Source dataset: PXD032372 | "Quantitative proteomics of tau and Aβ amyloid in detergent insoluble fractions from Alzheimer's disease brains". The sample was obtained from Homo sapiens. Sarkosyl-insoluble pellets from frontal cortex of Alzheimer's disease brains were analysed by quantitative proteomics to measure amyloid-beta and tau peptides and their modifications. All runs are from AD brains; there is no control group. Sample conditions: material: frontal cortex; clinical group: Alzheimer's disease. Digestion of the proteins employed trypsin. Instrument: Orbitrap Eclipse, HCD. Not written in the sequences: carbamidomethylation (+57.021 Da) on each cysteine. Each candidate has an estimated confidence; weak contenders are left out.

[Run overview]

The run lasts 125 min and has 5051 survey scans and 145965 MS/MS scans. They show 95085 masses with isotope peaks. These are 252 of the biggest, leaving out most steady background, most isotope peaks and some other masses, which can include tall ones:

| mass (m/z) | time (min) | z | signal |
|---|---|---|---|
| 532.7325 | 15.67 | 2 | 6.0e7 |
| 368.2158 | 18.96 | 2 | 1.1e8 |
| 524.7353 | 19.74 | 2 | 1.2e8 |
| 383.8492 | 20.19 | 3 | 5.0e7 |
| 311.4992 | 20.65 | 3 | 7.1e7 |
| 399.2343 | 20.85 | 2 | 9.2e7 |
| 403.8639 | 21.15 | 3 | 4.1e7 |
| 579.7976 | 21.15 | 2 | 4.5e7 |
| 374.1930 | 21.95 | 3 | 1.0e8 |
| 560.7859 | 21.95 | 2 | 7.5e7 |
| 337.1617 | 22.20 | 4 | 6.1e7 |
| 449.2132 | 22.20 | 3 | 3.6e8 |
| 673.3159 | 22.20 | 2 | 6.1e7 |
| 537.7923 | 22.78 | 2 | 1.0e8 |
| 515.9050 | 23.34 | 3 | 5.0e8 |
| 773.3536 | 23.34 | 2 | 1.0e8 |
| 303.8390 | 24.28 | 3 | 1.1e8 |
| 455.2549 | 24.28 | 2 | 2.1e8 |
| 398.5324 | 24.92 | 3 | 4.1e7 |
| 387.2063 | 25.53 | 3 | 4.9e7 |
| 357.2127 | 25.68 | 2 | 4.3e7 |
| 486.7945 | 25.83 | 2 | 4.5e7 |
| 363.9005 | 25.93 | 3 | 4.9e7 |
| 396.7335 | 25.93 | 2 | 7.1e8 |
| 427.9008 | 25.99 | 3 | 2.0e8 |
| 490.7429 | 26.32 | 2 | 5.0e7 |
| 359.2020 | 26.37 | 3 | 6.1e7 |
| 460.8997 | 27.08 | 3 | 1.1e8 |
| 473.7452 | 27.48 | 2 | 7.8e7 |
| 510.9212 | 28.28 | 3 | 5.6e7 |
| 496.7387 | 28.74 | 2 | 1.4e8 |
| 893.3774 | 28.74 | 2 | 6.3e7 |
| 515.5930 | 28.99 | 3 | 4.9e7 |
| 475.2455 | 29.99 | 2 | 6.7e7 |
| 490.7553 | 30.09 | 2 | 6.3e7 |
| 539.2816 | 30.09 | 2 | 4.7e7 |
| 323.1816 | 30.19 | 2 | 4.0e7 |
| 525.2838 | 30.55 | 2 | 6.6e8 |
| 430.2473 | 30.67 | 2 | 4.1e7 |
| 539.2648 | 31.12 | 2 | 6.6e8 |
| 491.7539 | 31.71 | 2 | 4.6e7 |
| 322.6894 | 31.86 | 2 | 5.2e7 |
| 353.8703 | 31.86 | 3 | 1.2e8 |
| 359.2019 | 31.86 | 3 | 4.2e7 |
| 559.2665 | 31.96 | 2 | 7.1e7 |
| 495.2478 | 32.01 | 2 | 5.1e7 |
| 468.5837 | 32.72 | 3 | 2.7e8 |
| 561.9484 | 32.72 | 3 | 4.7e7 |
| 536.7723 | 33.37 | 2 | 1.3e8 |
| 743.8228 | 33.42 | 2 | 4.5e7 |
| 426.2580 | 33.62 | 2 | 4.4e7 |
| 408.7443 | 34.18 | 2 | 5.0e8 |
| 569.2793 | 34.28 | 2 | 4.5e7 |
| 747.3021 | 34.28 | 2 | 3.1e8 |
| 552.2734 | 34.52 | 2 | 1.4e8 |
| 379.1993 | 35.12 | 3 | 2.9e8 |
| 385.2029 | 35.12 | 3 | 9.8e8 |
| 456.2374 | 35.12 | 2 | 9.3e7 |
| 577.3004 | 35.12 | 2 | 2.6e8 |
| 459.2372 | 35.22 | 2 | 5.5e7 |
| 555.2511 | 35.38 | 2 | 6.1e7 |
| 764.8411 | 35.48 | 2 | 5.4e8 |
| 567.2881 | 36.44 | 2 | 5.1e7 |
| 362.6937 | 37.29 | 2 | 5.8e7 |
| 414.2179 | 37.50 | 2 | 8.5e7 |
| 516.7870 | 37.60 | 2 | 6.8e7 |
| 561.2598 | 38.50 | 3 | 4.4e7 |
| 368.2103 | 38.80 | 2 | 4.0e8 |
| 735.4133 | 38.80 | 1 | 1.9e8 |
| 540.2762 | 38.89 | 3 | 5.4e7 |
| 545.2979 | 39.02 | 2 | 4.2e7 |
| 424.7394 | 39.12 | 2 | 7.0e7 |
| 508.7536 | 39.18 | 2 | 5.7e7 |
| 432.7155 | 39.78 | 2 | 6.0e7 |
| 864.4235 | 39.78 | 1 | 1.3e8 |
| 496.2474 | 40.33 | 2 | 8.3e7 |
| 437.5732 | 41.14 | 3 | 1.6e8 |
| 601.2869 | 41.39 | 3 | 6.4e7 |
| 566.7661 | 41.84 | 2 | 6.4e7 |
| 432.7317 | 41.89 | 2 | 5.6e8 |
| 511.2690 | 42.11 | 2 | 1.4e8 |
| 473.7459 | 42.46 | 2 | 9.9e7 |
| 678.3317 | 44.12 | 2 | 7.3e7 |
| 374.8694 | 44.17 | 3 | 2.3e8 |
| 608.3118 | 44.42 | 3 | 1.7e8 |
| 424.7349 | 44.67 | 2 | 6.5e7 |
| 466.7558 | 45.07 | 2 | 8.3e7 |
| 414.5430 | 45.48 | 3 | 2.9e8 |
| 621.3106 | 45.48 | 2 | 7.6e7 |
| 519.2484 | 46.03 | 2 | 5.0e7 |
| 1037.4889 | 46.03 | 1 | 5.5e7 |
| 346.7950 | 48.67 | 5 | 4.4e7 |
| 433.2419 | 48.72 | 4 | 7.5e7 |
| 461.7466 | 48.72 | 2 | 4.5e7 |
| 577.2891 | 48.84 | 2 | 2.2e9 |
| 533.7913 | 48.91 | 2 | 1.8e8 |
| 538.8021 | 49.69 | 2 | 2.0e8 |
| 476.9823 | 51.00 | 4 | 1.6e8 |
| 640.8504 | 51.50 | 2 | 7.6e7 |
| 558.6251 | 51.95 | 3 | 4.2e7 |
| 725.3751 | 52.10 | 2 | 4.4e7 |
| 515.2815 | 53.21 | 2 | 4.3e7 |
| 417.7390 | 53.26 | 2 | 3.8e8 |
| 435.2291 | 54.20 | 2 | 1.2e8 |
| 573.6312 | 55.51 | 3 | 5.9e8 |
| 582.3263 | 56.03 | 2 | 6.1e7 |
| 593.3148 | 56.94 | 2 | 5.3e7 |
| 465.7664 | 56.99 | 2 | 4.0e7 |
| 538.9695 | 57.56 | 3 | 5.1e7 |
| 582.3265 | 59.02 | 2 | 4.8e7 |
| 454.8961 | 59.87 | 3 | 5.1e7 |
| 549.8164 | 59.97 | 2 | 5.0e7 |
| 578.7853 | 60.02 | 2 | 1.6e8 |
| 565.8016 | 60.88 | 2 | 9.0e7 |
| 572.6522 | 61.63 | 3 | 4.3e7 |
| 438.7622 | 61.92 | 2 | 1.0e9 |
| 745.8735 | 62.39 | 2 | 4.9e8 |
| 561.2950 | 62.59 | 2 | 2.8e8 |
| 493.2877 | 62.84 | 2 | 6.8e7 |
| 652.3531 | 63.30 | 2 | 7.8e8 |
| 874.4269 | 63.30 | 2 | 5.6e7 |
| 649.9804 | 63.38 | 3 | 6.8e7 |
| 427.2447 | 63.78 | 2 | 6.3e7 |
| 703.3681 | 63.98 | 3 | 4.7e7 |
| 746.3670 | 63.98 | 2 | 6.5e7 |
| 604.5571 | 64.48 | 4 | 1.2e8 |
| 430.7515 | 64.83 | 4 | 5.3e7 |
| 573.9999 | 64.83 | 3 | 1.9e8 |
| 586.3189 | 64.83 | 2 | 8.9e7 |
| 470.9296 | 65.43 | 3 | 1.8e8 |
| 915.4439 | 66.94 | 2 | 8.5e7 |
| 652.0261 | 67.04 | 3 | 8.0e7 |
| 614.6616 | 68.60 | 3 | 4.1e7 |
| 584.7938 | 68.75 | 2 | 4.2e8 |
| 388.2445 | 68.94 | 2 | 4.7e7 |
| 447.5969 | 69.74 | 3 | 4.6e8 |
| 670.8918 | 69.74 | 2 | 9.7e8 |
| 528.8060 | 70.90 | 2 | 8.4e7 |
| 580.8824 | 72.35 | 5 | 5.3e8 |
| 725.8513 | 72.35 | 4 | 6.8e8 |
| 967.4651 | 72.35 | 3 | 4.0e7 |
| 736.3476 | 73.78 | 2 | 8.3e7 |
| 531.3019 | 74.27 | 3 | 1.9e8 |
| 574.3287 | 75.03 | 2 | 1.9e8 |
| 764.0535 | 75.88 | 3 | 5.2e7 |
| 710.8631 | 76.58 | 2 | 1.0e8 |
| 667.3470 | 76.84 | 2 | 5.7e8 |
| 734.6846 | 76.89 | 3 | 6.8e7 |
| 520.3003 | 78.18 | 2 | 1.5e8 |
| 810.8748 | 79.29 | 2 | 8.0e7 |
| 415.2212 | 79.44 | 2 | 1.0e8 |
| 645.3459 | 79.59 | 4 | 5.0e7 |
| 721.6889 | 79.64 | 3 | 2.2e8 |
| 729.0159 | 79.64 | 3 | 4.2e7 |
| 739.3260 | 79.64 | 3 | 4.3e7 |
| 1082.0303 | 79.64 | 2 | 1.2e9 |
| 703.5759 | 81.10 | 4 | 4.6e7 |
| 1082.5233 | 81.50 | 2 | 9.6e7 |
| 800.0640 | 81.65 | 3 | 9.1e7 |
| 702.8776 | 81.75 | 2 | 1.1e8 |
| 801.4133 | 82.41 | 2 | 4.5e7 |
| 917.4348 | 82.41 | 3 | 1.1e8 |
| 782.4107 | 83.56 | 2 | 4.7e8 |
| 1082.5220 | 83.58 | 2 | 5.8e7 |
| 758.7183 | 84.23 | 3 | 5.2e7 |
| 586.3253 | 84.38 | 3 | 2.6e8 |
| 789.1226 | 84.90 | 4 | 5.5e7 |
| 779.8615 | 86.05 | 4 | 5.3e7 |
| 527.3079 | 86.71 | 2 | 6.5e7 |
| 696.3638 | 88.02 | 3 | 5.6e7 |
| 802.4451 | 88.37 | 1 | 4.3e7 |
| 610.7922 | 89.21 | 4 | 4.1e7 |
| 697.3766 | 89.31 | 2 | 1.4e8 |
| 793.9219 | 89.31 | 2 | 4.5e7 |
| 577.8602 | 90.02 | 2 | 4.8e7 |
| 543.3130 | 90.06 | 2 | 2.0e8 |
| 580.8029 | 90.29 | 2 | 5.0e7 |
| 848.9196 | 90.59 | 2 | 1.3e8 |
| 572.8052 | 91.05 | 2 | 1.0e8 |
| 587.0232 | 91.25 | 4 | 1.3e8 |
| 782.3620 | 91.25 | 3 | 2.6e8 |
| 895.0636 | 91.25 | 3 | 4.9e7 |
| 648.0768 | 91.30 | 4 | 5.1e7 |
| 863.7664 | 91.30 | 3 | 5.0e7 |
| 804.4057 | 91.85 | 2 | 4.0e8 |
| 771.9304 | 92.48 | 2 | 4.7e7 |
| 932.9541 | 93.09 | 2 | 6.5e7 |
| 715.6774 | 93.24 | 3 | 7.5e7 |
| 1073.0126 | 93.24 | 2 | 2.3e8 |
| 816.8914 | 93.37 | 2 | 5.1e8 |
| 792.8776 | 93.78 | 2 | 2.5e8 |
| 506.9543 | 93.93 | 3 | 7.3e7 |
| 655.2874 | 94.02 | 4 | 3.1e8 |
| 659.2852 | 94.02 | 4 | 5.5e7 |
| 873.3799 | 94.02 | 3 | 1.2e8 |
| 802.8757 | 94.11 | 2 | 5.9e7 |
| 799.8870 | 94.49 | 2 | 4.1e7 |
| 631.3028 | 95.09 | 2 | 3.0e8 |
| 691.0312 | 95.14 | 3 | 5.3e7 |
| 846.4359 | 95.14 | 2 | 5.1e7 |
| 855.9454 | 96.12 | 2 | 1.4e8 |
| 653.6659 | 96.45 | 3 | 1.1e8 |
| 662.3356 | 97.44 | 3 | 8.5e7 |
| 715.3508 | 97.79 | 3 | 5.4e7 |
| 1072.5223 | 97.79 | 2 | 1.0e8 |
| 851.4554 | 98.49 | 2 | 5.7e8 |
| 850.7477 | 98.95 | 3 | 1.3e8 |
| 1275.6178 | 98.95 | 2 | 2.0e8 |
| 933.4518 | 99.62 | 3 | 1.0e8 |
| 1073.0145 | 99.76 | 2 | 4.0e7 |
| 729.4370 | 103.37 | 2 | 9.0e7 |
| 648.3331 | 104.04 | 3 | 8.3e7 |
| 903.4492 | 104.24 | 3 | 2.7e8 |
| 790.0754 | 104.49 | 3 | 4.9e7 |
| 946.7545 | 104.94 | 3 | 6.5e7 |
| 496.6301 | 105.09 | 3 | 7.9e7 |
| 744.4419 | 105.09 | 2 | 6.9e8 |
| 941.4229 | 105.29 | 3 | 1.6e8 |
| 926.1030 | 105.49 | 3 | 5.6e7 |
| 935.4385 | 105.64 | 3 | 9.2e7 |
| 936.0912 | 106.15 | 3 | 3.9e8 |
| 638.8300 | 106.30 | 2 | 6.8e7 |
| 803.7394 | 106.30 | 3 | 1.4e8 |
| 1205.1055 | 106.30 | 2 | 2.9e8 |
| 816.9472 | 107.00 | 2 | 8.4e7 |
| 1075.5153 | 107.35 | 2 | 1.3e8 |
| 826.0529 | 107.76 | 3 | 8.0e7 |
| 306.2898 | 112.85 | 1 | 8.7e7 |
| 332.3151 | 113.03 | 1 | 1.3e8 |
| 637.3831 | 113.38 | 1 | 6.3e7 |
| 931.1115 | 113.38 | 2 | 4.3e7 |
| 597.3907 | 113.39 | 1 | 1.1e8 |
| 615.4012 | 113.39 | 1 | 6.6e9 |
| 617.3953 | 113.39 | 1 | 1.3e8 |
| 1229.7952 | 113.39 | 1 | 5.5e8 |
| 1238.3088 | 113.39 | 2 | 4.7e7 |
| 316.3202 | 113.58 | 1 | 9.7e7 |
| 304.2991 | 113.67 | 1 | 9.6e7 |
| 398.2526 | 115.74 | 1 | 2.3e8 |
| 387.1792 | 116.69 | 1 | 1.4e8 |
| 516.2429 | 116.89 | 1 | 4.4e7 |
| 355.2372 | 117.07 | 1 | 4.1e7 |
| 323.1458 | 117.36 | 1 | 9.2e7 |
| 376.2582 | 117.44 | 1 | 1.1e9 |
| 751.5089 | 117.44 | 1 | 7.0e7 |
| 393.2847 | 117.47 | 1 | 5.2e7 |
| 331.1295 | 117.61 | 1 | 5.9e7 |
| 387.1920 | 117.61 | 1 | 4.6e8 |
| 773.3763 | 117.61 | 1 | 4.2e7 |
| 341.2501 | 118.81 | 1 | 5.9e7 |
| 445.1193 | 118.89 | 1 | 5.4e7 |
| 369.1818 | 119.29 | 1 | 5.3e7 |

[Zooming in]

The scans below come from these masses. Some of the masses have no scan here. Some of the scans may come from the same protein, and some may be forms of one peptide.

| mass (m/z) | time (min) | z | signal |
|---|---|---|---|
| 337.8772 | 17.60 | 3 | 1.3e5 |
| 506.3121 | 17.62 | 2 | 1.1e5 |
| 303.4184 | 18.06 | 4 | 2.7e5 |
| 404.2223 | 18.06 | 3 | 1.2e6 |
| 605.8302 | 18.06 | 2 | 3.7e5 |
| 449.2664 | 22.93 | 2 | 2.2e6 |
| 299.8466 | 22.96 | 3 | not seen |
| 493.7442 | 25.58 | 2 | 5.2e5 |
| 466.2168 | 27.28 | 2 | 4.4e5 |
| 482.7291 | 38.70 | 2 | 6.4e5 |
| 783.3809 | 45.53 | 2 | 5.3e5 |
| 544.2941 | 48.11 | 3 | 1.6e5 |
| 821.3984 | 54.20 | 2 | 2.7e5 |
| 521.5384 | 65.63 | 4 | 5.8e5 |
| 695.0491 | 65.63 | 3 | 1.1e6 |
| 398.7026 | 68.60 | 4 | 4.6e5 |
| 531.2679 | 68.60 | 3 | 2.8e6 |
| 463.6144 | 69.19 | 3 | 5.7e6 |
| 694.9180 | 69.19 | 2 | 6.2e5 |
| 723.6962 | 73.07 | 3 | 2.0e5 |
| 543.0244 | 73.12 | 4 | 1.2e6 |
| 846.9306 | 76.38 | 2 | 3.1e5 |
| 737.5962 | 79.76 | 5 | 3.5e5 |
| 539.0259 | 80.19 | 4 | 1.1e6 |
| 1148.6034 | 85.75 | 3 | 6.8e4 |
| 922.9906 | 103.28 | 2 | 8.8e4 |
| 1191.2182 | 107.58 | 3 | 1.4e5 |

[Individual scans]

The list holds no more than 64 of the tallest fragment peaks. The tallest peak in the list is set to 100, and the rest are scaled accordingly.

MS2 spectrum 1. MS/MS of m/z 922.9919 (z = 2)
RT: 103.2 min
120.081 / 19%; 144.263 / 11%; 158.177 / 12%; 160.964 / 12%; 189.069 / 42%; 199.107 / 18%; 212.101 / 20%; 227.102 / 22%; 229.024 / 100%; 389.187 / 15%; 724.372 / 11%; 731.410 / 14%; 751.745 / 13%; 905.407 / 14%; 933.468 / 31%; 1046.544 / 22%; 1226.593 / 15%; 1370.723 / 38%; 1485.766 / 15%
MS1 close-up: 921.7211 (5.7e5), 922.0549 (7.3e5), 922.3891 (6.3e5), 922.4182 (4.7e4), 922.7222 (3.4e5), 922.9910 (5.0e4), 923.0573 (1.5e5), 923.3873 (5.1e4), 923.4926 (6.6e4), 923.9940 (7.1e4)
Putative IDs:
1) VFLDPNILSDDGTVALR: strong, 90%
Protein: Prolyl endopeptidase (PREP, P48147)
Assigned peaks: 1370.72 [y13]; 933.47 [y9]; 1046.54 [y10]; 120.08 [imm F]; 1485.77 [y14]; 731.41 [y7]

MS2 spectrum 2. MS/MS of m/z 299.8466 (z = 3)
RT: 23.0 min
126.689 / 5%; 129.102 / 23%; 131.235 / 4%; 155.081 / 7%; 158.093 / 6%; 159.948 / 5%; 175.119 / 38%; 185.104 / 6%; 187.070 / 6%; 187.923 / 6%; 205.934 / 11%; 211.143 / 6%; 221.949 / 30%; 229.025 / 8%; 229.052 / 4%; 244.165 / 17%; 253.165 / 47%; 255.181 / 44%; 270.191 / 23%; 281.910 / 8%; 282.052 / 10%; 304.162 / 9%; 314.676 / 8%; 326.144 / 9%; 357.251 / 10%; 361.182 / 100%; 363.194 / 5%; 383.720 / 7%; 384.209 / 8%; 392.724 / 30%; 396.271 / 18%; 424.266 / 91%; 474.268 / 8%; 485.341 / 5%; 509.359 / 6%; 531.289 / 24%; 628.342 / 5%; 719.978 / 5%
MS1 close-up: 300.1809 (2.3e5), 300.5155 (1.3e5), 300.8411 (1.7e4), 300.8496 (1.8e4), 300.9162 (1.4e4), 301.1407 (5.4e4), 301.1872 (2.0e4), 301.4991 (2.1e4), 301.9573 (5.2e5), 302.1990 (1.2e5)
Putative IDs:
1) LRPGLGER: very strong, 99%
Protein: Gamma-aminobutyric acid receptor subunit alpha-1 (GABRA1, P14867) (or a close relative)
Assigned peaks: 361.18 [y3]; 424.27 [b4]; 253.17 [b2-NH3]; 175.12 [y1]; 392.72 [y7 2+]; 531.29 [y5]; 270.19 [b2]; 396.27 [a4]; 304.16 [y2]; 314.68 [y6 2+]; 474.27 [y4]; 384.21 [y7-NH3 2+]; 383.72 [y7-H2O 2+]; 155.08 [internal-PG]; 158.09 [y1-NH3]; 187.07 [internal-GE]; 628.34 [y6]

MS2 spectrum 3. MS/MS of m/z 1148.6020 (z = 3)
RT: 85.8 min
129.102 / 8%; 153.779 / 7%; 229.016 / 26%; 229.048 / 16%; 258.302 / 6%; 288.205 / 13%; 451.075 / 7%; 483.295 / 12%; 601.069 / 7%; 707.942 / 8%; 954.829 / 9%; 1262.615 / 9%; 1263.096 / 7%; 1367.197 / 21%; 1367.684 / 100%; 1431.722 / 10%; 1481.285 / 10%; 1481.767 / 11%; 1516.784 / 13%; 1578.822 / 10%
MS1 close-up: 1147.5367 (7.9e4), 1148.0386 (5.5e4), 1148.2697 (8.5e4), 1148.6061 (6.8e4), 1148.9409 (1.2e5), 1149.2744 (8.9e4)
Putative IDs:
1) GGALLAVKPLGPTAAFSASQ[Deamidated]IPSEREEAQYDLR: very weak, 25%
2) GGALLAVKPLGPTAAFSASQIPSEREEAQ[Deamidated]YDLR: very weak, 25%
Protein: Phosphatidylinositol 4-phosphate 5-kinase type-1 gamma (PIP5K1C, O60331), if the peptide is right
Assigned peaks, taking the likeliest candidate: 1367.68 [y25 2+]; 288.21 [y2]; 1516.78 [y28 2+]; 483.30 [b6]; 1481.29 [y27 2+]; 1578.82 [b31 2+]; 1431.72 [y26 2+]; 1262.62 [y23 2+]

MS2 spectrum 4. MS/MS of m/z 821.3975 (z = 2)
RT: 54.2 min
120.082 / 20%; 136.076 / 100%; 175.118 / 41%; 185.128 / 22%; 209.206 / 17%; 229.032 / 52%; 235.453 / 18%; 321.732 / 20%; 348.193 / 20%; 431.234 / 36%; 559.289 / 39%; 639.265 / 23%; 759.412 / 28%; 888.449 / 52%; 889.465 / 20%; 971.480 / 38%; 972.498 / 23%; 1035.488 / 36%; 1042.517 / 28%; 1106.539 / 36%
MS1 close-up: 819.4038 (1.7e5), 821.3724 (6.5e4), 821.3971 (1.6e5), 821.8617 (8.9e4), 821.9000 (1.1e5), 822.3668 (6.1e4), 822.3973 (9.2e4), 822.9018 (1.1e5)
Putative IDs:
1) ALYSTAM[Oxidation]ESIQGGAAR: very strong, 99%
Protein: Phosphatidylinositol 4-phosphate 5-kinase type-1 gamma (PIP5K1C, O60331)
Assigned peaks: 136.08 [imm Y]; 888.45 [y9]; 175.12 [y1]; 559.29 [y6]; 971.48 [y10-CH4SO]; 1106.54 [y11]; 1035.49 [y10]; 431.23 [y5]; 759.41 [y8]; 1042.52 [y11-CH4SO]; 185.13 [b2]; 348.19 [b3]

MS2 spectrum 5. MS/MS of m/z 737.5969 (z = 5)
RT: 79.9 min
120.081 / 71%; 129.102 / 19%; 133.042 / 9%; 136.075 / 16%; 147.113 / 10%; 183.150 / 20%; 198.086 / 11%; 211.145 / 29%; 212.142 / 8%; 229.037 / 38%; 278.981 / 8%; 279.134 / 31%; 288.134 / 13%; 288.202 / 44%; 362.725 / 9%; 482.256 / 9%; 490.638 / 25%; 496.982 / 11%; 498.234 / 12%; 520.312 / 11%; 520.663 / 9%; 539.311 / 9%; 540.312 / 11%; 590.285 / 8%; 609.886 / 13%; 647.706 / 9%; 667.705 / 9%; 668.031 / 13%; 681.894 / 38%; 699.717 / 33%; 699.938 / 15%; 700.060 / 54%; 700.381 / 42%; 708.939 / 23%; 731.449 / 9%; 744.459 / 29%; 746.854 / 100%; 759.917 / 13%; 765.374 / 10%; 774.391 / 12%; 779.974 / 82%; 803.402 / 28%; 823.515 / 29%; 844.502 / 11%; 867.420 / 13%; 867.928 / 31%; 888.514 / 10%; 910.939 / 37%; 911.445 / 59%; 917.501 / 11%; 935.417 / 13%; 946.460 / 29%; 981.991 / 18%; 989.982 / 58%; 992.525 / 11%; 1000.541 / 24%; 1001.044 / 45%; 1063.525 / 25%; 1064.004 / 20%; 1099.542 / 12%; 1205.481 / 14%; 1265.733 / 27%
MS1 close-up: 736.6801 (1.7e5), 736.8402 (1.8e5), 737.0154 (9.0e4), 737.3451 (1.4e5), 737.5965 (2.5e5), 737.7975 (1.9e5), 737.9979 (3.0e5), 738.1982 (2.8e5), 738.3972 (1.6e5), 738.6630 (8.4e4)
Putative IDs:
1) GR[Dimethyl]GGALLAVKPLGPTAAFSASQIPSEREEAQYDLR: very weak, 35%
Protein: Phosphatidylinositol 4-phosphate 5-kinase type-1 gamma (PIP5K1C, O60331), if the peptide is right
Assigned peaks: 746.85 [y12 2+]; 779.97 [b17 2+]; 120.08 [imm F]; 911.45 [y15 2+ 13C]; 989.98 [y17 2+]; 288.20 [y2]; 910.94 [y15 2+]; 946.46 [y16 2+]; 744.46 [b16 2+]; 823.52 [b9]; 211.15 [internal-PL]; 803.40 [y13 2+]; 1063.53 [y18 2+]; 708.94 [b15 2+]; 183.15 [internal-PL-CO]; 136.08 [imm Y]; 699.94 [b15-H2O 2+]; 609.89 [b13 2+]; 867.42 [y14 2+]; 498.23 [y12 3+]; 844.50 [b18-H2O 2+]; 520.31 [b17 3+]; 888.51 [b19-NH3 2+]; 362.73 [b8 2+]; 590.29 [y9 2+]

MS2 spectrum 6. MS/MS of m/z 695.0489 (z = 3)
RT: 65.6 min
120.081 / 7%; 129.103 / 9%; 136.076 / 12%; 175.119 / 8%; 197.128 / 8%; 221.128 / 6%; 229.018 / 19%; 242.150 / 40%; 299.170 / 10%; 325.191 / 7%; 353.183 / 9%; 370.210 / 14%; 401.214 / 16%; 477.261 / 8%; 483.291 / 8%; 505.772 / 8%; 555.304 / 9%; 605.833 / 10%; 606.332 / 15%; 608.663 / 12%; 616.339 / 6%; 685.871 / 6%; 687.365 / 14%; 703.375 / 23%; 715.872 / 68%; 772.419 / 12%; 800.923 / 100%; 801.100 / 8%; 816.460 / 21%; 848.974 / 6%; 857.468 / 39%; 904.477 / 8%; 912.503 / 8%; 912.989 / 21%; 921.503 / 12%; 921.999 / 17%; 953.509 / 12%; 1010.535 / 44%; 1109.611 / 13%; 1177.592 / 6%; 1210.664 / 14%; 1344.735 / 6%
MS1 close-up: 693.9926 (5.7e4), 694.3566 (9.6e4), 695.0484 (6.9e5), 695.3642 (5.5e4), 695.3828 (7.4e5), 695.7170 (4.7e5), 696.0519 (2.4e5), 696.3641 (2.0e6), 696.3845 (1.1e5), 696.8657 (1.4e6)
Putative IDs:
1) GAIQLGIGYTVGHLSSKPER: very strong, 99%
Protein: Phosphatidylinositol 4-phosphate 5-kinase type-1 gamma (PIP5K1C, O60331)
Assigned peaks: 800.92 [y15 2+]; 715.87 [y13 2+]; 1010.54 [y9]; 242.15 [b3]; 857.47 [y16 2+]; 703.38 [y6]; 912.99 [y17-NH3 2+]; 816.46 [y7]; 922.00 [y17 2+ 13C]; 401.21 [y3]; 606.33 [y11 2+ 13C]; 1210.66 [y11]; 687.37 [y12 2+]; 370.21 [b4]; 1109.61 [y10]; 772.42 [y14 2+]; 136.08 [imm Y]; 953.51 [y8]; 921.50 [y17 2+]; 605.83 [y11 2+]; 299.17 [internal-QLG]; 555.30 [y10 2+]; 353.18 [b4-NH3]; 505.77 [y9 2+]; 477.26 [y8 2+]; 483.29 [b5]; 912.50 [y17-H2O 2+]; 175.12 [y1]; 616.34 [y5]

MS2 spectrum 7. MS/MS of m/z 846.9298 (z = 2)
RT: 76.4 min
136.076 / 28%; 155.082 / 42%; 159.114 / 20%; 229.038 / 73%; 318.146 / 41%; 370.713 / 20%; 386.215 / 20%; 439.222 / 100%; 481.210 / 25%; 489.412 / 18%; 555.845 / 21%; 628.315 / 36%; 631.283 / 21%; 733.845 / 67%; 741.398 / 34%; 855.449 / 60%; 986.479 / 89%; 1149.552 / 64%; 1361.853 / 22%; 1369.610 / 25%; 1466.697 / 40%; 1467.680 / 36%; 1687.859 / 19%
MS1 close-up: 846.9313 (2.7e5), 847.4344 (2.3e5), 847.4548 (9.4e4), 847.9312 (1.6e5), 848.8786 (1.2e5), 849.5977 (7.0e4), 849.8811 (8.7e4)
Putative IDs:
1) LLPGYYMNLNQNPR: very strong, 99%
Protein: Phosphatidylinositol 4-phosphate 5-kinase type-1 gamma (PIP5K1C, O60331) (or a close relative)
Assigned peaks: 986.48 [y8]; 733.85 [y12 2+]; 1149.55 [y9]; 855.45 [y7]; 155.08 [internal-PG]; 318.15 [internal-PGY]; 1466.70 [y12]; 628.32 [y5]; 741.40 [y6]; 136.08 [imm Y]; 481.21 [internal-PGYY]; 1369.61 [y11]; 386.22 [y3]

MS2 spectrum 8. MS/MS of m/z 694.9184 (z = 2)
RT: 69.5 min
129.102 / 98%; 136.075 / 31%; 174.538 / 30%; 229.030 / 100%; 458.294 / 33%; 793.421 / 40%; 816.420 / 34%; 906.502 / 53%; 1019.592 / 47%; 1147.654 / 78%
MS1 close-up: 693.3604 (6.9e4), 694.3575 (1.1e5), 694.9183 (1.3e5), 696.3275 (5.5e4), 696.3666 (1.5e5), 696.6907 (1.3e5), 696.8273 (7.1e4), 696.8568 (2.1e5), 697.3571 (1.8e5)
Putative IDs:
1) LKGAILTTMLATR: strong, 90%
Protein: Calcium/calmodulin-dependent protein kinase type II subunit alpha (CAMK2A, Q9UQM7) (or a close relative)
Assigned peaks: 1147.65 [y11]; 906.50 [y8]; 1019.59 [y9]; 793.42 [y7]

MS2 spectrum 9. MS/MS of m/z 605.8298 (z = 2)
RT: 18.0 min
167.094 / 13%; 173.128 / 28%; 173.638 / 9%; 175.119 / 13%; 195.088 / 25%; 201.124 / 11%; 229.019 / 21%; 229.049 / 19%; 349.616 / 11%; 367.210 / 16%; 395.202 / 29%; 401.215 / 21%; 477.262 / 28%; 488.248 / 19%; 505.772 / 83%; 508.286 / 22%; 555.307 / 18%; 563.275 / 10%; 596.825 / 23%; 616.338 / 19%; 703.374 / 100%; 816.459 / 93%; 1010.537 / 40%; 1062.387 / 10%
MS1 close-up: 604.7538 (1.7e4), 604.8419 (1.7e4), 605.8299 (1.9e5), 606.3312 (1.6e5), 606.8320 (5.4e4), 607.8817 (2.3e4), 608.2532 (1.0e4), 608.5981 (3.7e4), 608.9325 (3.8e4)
Compared with scan 6, the neutral mass is about 872.48 Da lighter. Shared peaks include that scan's y3, y5, y6, y7, y8 2+, y9, y9 2+ and y10 2+.
Putative IDs:
1) TVGHLSSKPER: very strong, 99%
Protein: Phosphatidylinositol 4-phosphate 5-kinase type-1 gamma (PIP5K1C, O60331)
Assigned peaks: 703.37 [y6]; 816.46 [y7]; 505.77 [y9 2+]; 1010.54 [y9]; 395.20 [b4]; 477.26 [y8 2+]; 173.13 [a2]; 195.09 [internal-GH]; 596.83 [precursor-H2O 2+]; 508.29 [b5]; 401.22 [y3]; 616.34 [y5]; 555.31 [y10 2+]; 367.21 [a4]; 175.12 [y1]; 167.09 [internal-GH-CO]; 201.12 [b2]

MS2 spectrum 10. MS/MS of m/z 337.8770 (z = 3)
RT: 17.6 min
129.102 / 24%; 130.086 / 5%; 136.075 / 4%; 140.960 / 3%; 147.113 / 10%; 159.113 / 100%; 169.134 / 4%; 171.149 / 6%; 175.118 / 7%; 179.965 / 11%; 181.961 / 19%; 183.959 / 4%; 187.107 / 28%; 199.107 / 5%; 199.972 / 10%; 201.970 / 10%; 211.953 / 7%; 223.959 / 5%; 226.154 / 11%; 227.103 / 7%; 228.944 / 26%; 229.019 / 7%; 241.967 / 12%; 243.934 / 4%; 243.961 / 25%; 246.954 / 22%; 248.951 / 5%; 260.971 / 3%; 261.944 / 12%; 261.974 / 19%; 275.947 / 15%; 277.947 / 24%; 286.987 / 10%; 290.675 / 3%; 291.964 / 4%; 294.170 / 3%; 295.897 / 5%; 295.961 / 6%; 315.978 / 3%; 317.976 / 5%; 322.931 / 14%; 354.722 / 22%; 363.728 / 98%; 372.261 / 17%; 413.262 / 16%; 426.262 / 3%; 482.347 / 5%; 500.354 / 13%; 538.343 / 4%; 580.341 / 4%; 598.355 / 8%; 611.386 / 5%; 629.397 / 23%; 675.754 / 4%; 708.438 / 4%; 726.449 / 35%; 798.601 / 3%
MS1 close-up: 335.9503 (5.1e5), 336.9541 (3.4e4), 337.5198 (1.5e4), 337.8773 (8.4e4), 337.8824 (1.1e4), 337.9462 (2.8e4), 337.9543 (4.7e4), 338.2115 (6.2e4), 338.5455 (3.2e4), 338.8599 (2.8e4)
Putative IDs:
1) SVVPEKPKK: very strong, 99%
Protein: Gamma-aminobutyric acid receptor subunit alpha-1 (GABRA1, P14867)
Assigned peaks: 159.11 [a2]; 363.73 [y6 2+]; 726.45 [y6]; 187.11 [b2]; 129.10 [y1-H2O]; 629.40 [y5]; 354.72 [y6-H2O 2+]; 372.26 [y3]; 413.26 [y7 2+]; 500.35 [y4]; 226.15 [internal-KP]; 147.11 [y1]; 227.10 [internal-PE]; 199.11 [internal-PE-CO]; 482.35 [y4-H2O]; 611.39 [y5-H2O]; 130.09 [y1-NH3]; 708.44 [y6-H2O]; 580.34 [internal-PEKPK]

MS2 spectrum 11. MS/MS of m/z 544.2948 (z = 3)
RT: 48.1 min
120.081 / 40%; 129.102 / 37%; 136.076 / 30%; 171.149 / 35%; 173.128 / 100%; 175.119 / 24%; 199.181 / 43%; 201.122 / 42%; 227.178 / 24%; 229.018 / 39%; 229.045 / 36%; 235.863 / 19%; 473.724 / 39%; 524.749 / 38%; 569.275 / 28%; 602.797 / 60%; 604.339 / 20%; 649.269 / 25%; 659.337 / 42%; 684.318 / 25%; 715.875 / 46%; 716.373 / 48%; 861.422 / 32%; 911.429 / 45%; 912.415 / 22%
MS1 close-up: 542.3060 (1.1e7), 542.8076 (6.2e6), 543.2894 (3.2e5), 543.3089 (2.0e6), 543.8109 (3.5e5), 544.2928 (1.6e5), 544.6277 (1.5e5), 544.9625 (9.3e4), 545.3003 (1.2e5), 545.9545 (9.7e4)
Putative IDs:
1) SLLLGVHNIDQHER: very strong, 99%
Protein: Phosphatidylinositol 4-phosphate 5-kinase type-1 gamma (PIP5K1C, O60331)
Assigned peaks: 173.13 [a2]; 602.80 [y10 2+]; 716.37 [y12 2+ 13C]; 715.88 [y12 2+]; 911.43 [y7]; 201.12 [b2]; 659.34 [y11 2+]; 524.75 [y8 2+]; 569.28 [y4]; 684.32 [y5]; 175.12 [y1]

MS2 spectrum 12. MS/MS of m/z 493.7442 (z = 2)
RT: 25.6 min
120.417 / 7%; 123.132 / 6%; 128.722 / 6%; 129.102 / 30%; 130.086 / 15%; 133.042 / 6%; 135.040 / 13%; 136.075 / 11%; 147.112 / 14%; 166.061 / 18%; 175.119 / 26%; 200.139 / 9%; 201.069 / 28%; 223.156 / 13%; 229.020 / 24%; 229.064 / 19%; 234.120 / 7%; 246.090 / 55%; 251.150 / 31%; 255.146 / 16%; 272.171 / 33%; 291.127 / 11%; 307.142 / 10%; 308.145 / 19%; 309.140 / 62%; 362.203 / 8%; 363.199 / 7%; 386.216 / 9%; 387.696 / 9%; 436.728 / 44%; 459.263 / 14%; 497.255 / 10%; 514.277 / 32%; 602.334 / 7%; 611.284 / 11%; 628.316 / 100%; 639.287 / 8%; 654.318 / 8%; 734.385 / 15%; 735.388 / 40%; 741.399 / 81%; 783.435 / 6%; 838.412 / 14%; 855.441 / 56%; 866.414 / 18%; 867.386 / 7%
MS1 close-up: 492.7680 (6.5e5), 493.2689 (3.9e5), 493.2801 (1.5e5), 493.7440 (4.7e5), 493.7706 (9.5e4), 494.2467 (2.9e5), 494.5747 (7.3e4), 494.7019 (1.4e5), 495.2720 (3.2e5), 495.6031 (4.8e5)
Compared with scan 7, this peptide measures about 706.37 Da lighter. The peaks in common include that scan's y3, y5, y6 and y7.
Putative IDs:
1) MNLNQNPR: very strong, 99%
Protein: Phosphatidylinositol 4-phosphate 5-kinase type-1 gamma (PIP5K1C, O60331) (or a close relative)
Assigned peaks: 628.32 [y5]; 741.40 [y6]; 855.44 [y7]; 246.09 [b2]; 272.17 [y2]; 514.28 [y4]; 175.12 [y1]; 229.06 [b2-NH3]; 255.15 [y2-NH3]; 838.41 [y7-NH3]; 611.28 [y5-NH3]; 386.22 [y3]

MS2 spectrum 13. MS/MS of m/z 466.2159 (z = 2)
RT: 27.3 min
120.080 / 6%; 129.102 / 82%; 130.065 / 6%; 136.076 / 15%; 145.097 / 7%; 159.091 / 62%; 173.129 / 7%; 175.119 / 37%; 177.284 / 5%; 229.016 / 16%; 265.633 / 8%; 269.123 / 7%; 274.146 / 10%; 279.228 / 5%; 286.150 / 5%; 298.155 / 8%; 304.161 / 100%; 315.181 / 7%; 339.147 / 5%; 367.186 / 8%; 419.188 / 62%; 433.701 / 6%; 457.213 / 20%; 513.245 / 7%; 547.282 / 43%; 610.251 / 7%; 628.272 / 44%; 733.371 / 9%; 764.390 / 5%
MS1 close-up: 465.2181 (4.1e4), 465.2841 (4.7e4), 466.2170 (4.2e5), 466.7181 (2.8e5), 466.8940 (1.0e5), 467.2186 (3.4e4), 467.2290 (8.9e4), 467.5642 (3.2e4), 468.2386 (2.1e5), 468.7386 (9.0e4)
Putative IDs:
1) [Gln->pyro-Glu]-QSWKDER: very strong, 98%
Protein: Gamma-aminobutyric acid receptor subunit alpha-1 (GABRA1, P14867) (or a close relative)
Assigned peaks: 304.16 [y2]; 159.09 [imm W]; 419.19 [y3]; 628.27 [b5]; 547.28 [y4]; 175.12 [y1]; 457.21 [precursor-H2O 2+]; 274.15 [y4 2+]; 367.19 [y5 2+]; 265.63 [y4-NH3 2+]; 315.18 [internal-WK]; 513.25 [b4]; 286.15 [y2-H2O]

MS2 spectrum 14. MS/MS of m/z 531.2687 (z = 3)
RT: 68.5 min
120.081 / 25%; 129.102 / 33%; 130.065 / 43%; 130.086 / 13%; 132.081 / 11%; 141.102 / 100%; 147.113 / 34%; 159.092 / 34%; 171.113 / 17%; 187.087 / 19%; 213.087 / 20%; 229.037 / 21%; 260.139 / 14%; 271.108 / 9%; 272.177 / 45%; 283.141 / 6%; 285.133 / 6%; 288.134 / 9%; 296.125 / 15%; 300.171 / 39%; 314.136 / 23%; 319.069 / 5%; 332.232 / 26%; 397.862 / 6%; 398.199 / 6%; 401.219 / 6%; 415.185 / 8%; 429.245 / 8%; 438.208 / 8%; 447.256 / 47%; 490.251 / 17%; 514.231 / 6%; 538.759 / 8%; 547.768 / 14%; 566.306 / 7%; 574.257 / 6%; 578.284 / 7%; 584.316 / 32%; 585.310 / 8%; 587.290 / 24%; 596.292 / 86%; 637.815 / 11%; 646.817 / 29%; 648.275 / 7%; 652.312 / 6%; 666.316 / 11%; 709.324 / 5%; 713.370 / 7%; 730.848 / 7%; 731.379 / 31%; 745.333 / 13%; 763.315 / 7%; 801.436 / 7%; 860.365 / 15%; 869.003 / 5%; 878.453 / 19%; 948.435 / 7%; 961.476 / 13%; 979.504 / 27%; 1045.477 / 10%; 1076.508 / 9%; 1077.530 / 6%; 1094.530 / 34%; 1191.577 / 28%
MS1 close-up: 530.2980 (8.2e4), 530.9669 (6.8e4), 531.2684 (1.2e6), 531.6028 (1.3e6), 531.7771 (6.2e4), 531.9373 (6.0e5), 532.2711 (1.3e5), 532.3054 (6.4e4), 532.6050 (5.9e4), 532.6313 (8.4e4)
Putative IDs:
1) IWTPDTFFHN[Deamidated]GKK: very strong, 98%
Protein: Gamma-aminobutyric acid receptor subunit alpha-1 (GABRA1, P14867) (or a close relative)
Assigned peaks: 596.29 [y10 2+]; 447.26 [y4]; 272.18 [a2]; 300.17 [b2]; 1094.53 [y9]; 147.11 [y1]; 159.09 [imm W]; 129.10 [y1-H2O]; 584.32 [y5]; 731.38 [y6]; 646.82 [y11 2+]; 1191.58 [y10]; 979.50 [y8]; 332.23 [y3]; 120.08 [imm F]; 587.29 [y10-H2O 2+]; 314.14 [internal-TPD]; 213.09 [internal-PD]; 878.45 [y7]; 490.25 [y8 2+]; 296.13 [internal-TPD-H2O]; 547.77 [y9 2+]; 260.14 [internal-WT-CO]; 961.48 [y8-H2O]; 130.09 [y1-NH3]; 745.33 [internal-PDTFFH]; 637.82 [y11-H2O 2+]; 288.13 [internal-WT]; 1076.51 [y9-H2O]; 438.21 [internal-HN[Deamidated]GK]; 538.76 [y9-H2O 2+]; 415.19 [internal-TPDT]; 429.25 [y4-H2O]; 730.85 [y12-H2O 2+]; 398.20 [y10 3+ 13C]; 397.86 [y10 3+]; 401.22 [b3]; 285.13 [internal-FH]

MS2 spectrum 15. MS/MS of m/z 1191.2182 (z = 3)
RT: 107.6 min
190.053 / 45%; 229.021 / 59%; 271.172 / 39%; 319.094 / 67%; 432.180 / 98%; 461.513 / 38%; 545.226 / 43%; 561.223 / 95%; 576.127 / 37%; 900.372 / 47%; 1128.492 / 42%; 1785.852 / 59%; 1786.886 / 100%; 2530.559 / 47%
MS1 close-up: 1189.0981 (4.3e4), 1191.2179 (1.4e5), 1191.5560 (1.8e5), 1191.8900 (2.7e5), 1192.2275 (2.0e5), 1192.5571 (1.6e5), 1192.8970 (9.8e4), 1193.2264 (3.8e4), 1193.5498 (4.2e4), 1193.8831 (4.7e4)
Putative IDs:
1) [Acetyl]-M[Oxidation]ELEVPDEAESAEAGAVPSEAAWAAESGAAAGLAQK: weak, 60%
Protein: Phosphatidylinositol 4-phosphate 5-kinase type-1 gamma (PIP5K1C, O60331), if the peptide is right
Assigned peaks: 432.18 [b3]; 561.22 [b4]; 319.09 [b2]; 1785.85 [y19]; 190.05 [b1]

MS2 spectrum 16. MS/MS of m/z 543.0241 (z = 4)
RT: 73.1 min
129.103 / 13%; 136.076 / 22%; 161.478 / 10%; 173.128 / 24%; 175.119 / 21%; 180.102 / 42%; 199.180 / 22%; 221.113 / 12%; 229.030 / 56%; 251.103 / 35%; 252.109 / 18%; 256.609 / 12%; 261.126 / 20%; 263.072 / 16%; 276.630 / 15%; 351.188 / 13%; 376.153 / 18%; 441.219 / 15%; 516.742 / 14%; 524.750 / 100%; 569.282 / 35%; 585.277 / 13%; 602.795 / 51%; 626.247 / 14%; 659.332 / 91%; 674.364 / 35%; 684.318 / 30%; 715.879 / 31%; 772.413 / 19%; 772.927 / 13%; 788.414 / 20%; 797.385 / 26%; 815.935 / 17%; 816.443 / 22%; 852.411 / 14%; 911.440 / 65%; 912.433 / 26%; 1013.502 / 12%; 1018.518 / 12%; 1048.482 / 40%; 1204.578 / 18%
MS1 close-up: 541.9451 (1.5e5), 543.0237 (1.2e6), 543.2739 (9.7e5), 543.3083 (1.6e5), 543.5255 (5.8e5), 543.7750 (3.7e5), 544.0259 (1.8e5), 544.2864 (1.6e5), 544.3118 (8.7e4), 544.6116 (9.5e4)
Relative to scan 11, the neutral mass is about 538.20 Da heavier. Shared peaks include that scan's y1, y4, y5, y7, y8 2+, y10 2+, y11 2+ and y12 2+.
Putative IDs:
1) IM[Oxidation]DYSLLLGVHNIDQHER: very strong, 99%
Protein: Phosphatidylinositol 4-phosphate 5-kinase type-1 gamma (PIP5K1C, O60331)
Assigned peaks: 524.75 [y8 2+]; 659.33 [y11 2+]; 911.44 [y7]; 602.80 [y10 2+]; 1048.48 [y8]; 251.10 [internal-YS]; 569.28 [y4]; 715.88 [y12 2+]; 684.32 [y5]; 797.39 [y6]; 136.08 [imm Y]; 816.44 [y14 2+ 13C]; 175.12 [y1]; 261.13 [b2]; 788.41 [b7-CH4SO]; 772.41 [y13 2+]; 252.11 [internal-HN]; 376.15 [b3]; 1204.58 [y10]; 815.94 [y14 2+]; 441.22 [y3]; 276.63 [y4-NH3 2+]; 626.25 [b5]; 852.41 [b7]; 221.11 [y3 2+]

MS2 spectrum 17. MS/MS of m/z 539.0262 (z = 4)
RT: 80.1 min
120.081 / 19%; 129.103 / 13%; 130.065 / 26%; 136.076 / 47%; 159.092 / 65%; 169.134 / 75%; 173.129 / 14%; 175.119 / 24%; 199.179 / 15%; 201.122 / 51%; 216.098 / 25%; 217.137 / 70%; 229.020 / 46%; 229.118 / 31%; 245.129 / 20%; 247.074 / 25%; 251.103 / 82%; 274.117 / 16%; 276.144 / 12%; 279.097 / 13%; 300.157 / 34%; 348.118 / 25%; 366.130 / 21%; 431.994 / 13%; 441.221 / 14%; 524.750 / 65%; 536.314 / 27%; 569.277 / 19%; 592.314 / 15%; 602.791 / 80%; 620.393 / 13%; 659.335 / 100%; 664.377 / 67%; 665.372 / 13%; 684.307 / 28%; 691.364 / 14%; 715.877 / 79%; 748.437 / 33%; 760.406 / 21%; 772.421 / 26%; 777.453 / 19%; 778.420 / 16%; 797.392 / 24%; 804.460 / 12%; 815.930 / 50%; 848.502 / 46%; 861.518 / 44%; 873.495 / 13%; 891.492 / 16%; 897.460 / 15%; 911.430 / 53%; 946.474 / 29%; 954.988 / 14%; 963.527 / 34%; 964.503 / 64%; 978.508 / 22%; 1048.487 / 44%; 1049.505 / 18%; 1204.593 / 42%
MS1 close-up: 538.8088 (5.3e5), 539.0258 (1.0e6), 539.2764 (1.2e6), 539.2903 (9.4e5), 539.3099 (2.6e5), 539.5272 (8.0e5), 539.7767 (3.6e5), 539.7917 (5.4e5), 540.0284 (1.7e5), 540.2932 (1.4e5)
Against scan 16, this peptide measures about 15.99 Da lighter. Shared peaks include scan 16's y8, y8 2+, y10, y10 2+, y11 2+, y12 2+, y13 2+ and y14 2+. Moved by the same mass: that scan's b2 to 245.13.
Putative IDs:
1) IMDYSLLLGVHNIDQHER: very strong, 99%
Protein: Phosphatidylinositol 4-phosphate 5-kinase type-1 gamma (PIP5K1C, O60331)
Assigned peaks: 659.34 [y11 2+]; 251.10 [internal-YS]; 602.79 [y10 2+]; 715.88 [y12 2+]; 217.14 [a2]; 524.75 [y8 2+]; 911.43 [y7]; 201.12 [internal-SL]; 815.93 [y14 2+]; 136.08 [imm Y]; 1048.49 [y8]; 1204.59 [y10]; 946.47 [y16-NH3 2+]; 684.31 [y5]; 772.42 [y13 2+]; 348.12 [internal-DYS-H2O]; 247.07 [internal-MD]; 175.12 [y1]; 797.39 [y6]; 366.13 [internal-DYS]; 245.13 [b2]; 569.28 [y4]; 897.46 [y15 2+]; 441.22 [y3]; 173.13 [internal-SL-CO]; 954.99 [y16 2+]; 279.10 [internal-DY]
Likely also present: LDALQTFIR/2 at m/z 538.81, with 229.12 [b2]; 300.16 [b3]; 536.31 [y4]; 664.38 [y5]; 848.50 [y7]; 963.53 [y8]

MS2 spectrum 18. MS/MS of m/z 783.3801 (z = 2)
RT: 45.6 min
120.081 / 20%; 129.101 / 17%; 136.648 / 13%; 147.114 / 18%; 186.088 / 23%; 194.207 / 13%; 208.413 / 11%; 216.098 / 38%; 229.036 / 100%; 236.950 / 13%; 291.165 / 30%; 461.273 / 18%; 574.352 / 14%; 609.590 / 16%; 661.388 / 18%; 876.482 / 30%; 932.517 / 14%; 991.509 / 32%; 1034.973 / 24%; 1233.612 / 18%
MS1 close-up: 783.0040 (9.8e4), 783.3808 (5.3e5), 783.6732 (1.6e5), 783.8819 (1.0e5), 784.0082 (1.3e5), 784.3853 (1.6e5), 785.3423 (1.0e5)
Putative IDs:
1) ANFNQDNTSLAVGSK: very strong, 99%
Protein: a variant or close relative of WD repeat domain phosphoinositide-interacting protein 2 (WIPI2, Q9Y4P8)
Assigned peaks: 216.10 [internal-NT]; 991.51 [y10]; 291.17 [y3]; 876.48 [y9]; 186.09 [b2]; 120.08 [imm F]; 461.27 [y5]; 661.39 [y7]; 1233.61 [y12]; 147.11 [y1]; 129.10 [y1-H2O]; 574.35 [y6]

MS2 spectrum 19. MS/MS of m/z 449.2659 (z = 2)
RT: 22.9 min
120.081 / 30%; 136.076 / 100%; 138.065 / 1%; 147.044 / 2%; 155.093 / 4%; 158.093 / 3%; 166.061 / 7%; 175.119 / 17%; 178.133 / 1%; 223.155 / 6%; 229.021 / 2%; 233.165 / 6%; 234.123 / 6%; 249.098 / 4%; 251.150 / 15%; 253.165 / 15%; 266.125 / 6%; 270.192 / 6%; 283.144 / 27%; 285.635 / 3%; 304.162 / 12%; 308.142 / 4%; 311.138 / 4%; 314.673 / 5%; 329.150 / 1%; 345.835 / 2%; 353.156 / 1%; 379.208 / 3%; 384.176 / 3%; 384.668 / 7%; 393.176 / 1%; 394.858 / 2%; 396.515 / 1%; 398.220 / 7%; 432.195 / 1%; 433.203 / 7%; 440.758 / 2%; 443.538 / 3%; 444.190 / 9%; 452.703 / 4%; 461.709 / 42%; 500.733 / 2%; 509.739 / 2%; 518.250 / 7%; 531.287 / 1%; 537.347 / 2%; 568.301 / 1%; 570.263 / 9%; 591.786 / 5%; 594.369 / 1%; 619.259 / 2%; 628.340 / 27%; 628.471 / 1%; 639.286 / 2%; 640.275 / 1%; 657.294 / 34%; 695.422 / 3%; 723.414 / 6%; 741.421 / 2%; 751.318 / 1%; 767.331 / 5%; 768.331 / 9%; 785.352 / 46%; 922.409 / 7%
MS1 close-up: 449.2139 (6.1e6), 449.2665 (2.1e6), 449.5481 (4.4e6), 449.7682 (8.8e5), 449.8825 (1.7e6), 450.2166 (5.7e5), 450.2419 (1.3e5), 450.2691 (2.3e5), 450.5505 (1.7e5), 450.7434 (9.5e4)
Same neutral mass as scan 2, in a different charge state and at about the same time. The peaks in common include scan 2's b2, y1, y2, y5, y6 and y6 2+.
Putative IDs:
1) LRPGLGER: very strong, 98%
Protein: Gamma-aminobutyric acid receptor subunit alpha-1 (GABRA1, P14867) (or a close relative)
Assigned peaks: 628.34 [y6]; 175.12 [y1]; 253.17 [b2-NH3]; 304.16 [y2]; 270.19 [b2]; 723.41 [b7]; 314.67 [y6 2+]; 695.42 [a7]; 158.09 [y1-NH3]; 537.35 [b5]; 440.76 [precursor-NH3 2+]; 594.37 [b6]; 531.29 [y5]
Likely also present: YFLHQSHEER/3 at m/z 449.21, with 311.14 [b2]; 433.20 [y3]; 570.26 [y4]; 657.29 [y5]; 785.35 [y6]; 922.41 [y7]

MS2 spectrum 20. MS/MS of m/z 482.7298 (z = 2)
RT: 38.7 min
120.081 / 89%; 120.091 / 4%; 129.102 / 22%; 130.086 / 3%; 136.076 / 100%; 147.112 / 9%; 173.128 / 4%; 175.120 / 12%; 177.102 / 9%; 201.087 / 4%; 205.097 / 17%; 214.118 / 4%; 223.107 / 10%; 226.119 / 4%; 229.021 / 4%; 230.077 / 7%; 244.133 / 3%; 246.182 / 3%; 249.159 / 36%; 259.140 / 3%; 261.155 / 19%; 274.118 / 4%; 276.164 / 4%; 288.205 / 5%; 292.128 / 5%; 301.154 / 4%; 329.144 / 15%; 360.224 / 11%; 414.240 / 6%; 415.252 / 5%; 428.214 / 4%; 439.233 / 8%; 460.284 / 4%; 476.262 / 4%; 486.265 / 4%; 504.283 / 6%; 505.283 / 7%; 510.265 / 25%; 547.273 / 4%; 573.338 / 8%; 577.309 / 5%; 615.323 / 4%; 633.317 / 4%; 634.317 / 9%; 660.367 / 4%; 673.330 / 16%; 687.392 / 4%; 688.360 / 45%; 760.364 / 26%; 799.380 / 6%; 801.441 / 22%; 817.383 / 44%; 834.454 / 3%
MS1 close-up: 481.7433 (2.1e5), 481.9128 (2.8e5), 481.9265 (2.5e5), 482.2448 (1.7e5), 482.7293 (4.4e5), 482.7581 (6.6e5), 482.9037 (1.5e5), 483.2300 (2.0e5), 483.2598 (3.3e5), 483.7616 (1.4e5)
Putative IDs:
1) FGSYAYTR: very strong, 99%
Protein: Gamma-aminobutyric acid receptor subunit alpha-1 (GABRA1, P14867)
Assigned peaks: 136.08 [imm Y]; 120.08 [imm F]; 817.38 [y7]; 760.36 [y6]; 510.27 [y4]; 205.10 [b2]; 673.33 [y5]; 175.12 [y1]; 177.10 [a2]; 439.23 [y3]; 799.38 [y7-H2O]; 292.13 [b3]; 276.16 [y2]; 274.12 [b3-H2O]; 259.14 [y2-NH3]

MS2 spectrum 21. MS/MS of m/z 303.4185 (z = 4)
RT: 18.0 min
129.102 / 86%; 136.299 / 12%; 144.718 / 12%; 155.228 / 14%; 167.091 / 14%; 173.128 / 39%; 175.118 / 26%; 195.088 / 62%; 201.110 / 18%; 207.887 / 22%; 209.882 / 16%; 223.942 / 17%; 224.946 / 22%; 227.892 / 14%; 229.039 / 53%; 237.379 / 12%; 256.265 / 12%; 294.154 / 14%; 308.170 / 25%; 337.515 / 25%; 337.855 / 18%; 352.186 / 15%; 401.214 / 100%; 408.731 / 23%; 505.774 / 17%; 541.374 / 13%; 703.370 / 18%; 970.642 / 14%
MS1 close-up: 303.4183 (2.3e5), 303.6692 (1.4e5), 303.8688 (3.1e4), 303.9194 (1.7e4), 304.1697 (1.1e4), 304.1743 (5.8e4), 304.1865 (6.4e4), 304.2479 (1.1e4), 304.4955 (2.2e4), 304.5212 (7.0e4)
The same neutral mass as scan 9, in a different charge state and at about the same time. The peaks in common include scan 9's y1, y3, y6 and y9 2+.
Putative IDs:
1) TVGHLSSKPER: very strong, 99%
Protein: Phosphatidylinositol 4-phosphate 5-kinase type-1 gamma (PIP5K1C, O60331)
Assigned peaks: 401.21 [y3]; 173.13 [a2]; 175.12 [y1]; 308.17 [internal-GHL]; 337.52 [y9 3+]; 408.73 [y7 2+]; 201.11 [y3 2+]; 703.37 [y6]; 505.77 [y9 2+]; 352.19 [y6 2+]; 294.15 [internal-VGH]

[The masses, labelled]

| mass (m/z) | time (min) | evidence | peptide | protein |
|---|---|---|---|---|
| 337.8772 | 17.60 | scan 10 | SVVPEKPKK | GABRA1 |
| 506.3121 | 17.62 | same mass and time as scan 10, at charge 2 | SVVPEKPKK | GABRA1 |
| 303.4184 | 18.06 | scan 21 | TVGHLSSKPER | PIP5K1C |
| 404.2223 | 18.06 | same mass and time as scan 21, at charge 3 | TVGHLSSKPER | PIP5K1C |
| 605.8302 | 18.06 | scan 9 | TVGHLSSKPER | PIP5K1C |
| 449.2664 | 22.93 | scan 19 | LRPGLGER | GABRA1 (or a close relative) |
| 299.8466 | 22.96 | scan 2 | LRPGLGER | GABRA1 (or a close relative) |
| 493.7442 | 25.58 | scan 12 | MNLNQNPR | PIP5K1C (or a close relative) |
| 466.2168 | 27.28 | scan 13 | [Gln->pyro-Glu]-QSWKDER | GABRA1 (or a close relative) |
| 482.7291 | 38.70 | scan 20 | FGSYAYTR | GABRA1 |
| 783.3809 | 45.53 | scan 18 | ANFNQDNTSLAVGSK | a variant or close relative of WIPI2 |
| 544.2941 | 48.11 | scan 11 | SLLLGVHNIDQHER | PIP5K1C |
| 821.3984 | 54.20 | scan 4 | ALYSTAM[Oxidation]ESIQGGAAR | PIP5K1C |
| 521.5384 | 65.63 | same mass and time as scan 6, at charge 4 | GAIQLGIGYTVGHLSSKPER | PIP5K1C |
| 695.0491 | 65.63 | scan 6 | GAIQLGIGYTVGHLSSKPER | PIP5K1C |
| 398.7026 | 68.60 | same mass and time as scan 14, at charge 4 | IWTPDTFFHN[Deamidated]GKK | GABRA1 (or a close relative) |
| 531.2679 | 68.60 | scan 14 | IWTPDTFFHN[Deamidated]GKK | GABRA1 (or a close relative) |
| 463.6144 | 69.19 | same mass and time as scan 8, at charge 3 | LKGAILTTMLATR | CAMK2A (or a close relative) |
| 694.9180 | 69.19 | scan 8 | LKGAILTTMLATR | CAMK2A (or a close relative) |
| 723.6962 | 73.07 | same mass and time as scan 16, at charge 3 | IM[Oxidation]DYSLLLGVHNIDQHER | PIP5K1C |
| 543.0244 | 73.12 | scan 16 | IM[Oxidation]DYSLLLGVHNIDQHER | PIP5K1C |
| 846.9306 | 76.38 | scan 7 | LLPGYYMNLNQNPR | PIP5K1C (or a close relative) |
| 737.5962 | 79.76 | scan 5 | GR[Dimethyl]GGALLAVKPLGPTAAFSASQIPSEREEAQYDLR (only a guess) | PIP5K1C, if the peptide is right |
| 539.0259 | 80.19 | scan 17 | IMDYSLLLGVHNIDQHER | PIP5K1C |
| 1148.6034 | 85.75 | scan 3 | GGALLAVKPLGPTAAFSASQ[Deamidated]IPSEREEAQYDLR (only a guess) | PIP5K1C, if the peptide is right |
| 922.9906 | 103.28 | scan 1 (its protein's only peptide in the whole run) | VFLDPNILSDDGTVALR | PREP (rests on one peptide) |
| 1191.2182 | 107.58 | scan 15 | [Acetyl]-M[Oxidation]ELEVPDEAESAEAGAVPSEAAWAAESGAAAGLAQK (uncertain) | PIP5K1C, if the peptide is right |

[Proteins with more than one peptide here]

- Scans 2, 10, 13, 14, 19 and 20: 5 peptides of Gamma-aminobutyric acid receptor subunit alpha-1 (GABRA1, P14867). These scans cover residues 57-64, 95-101, 121-133, 184-191 and 348-356 of its 456 residues. 3 of the peptides could also come from a close relative.
- Scans 4, 6, 7, 9, 11, 12, 16, 17 and 21: 7 peptides of Phosphatidylinositol 4-phosphate 5-kinase type-1 gamma (PIP5K1C, O60331). These scans cover residues 81-100, 201-214, 314-331 and 352-367 of its 668 residues. 2 of the peptides could also come from a close relative. Scans 3, 5 and 15 may belong here too.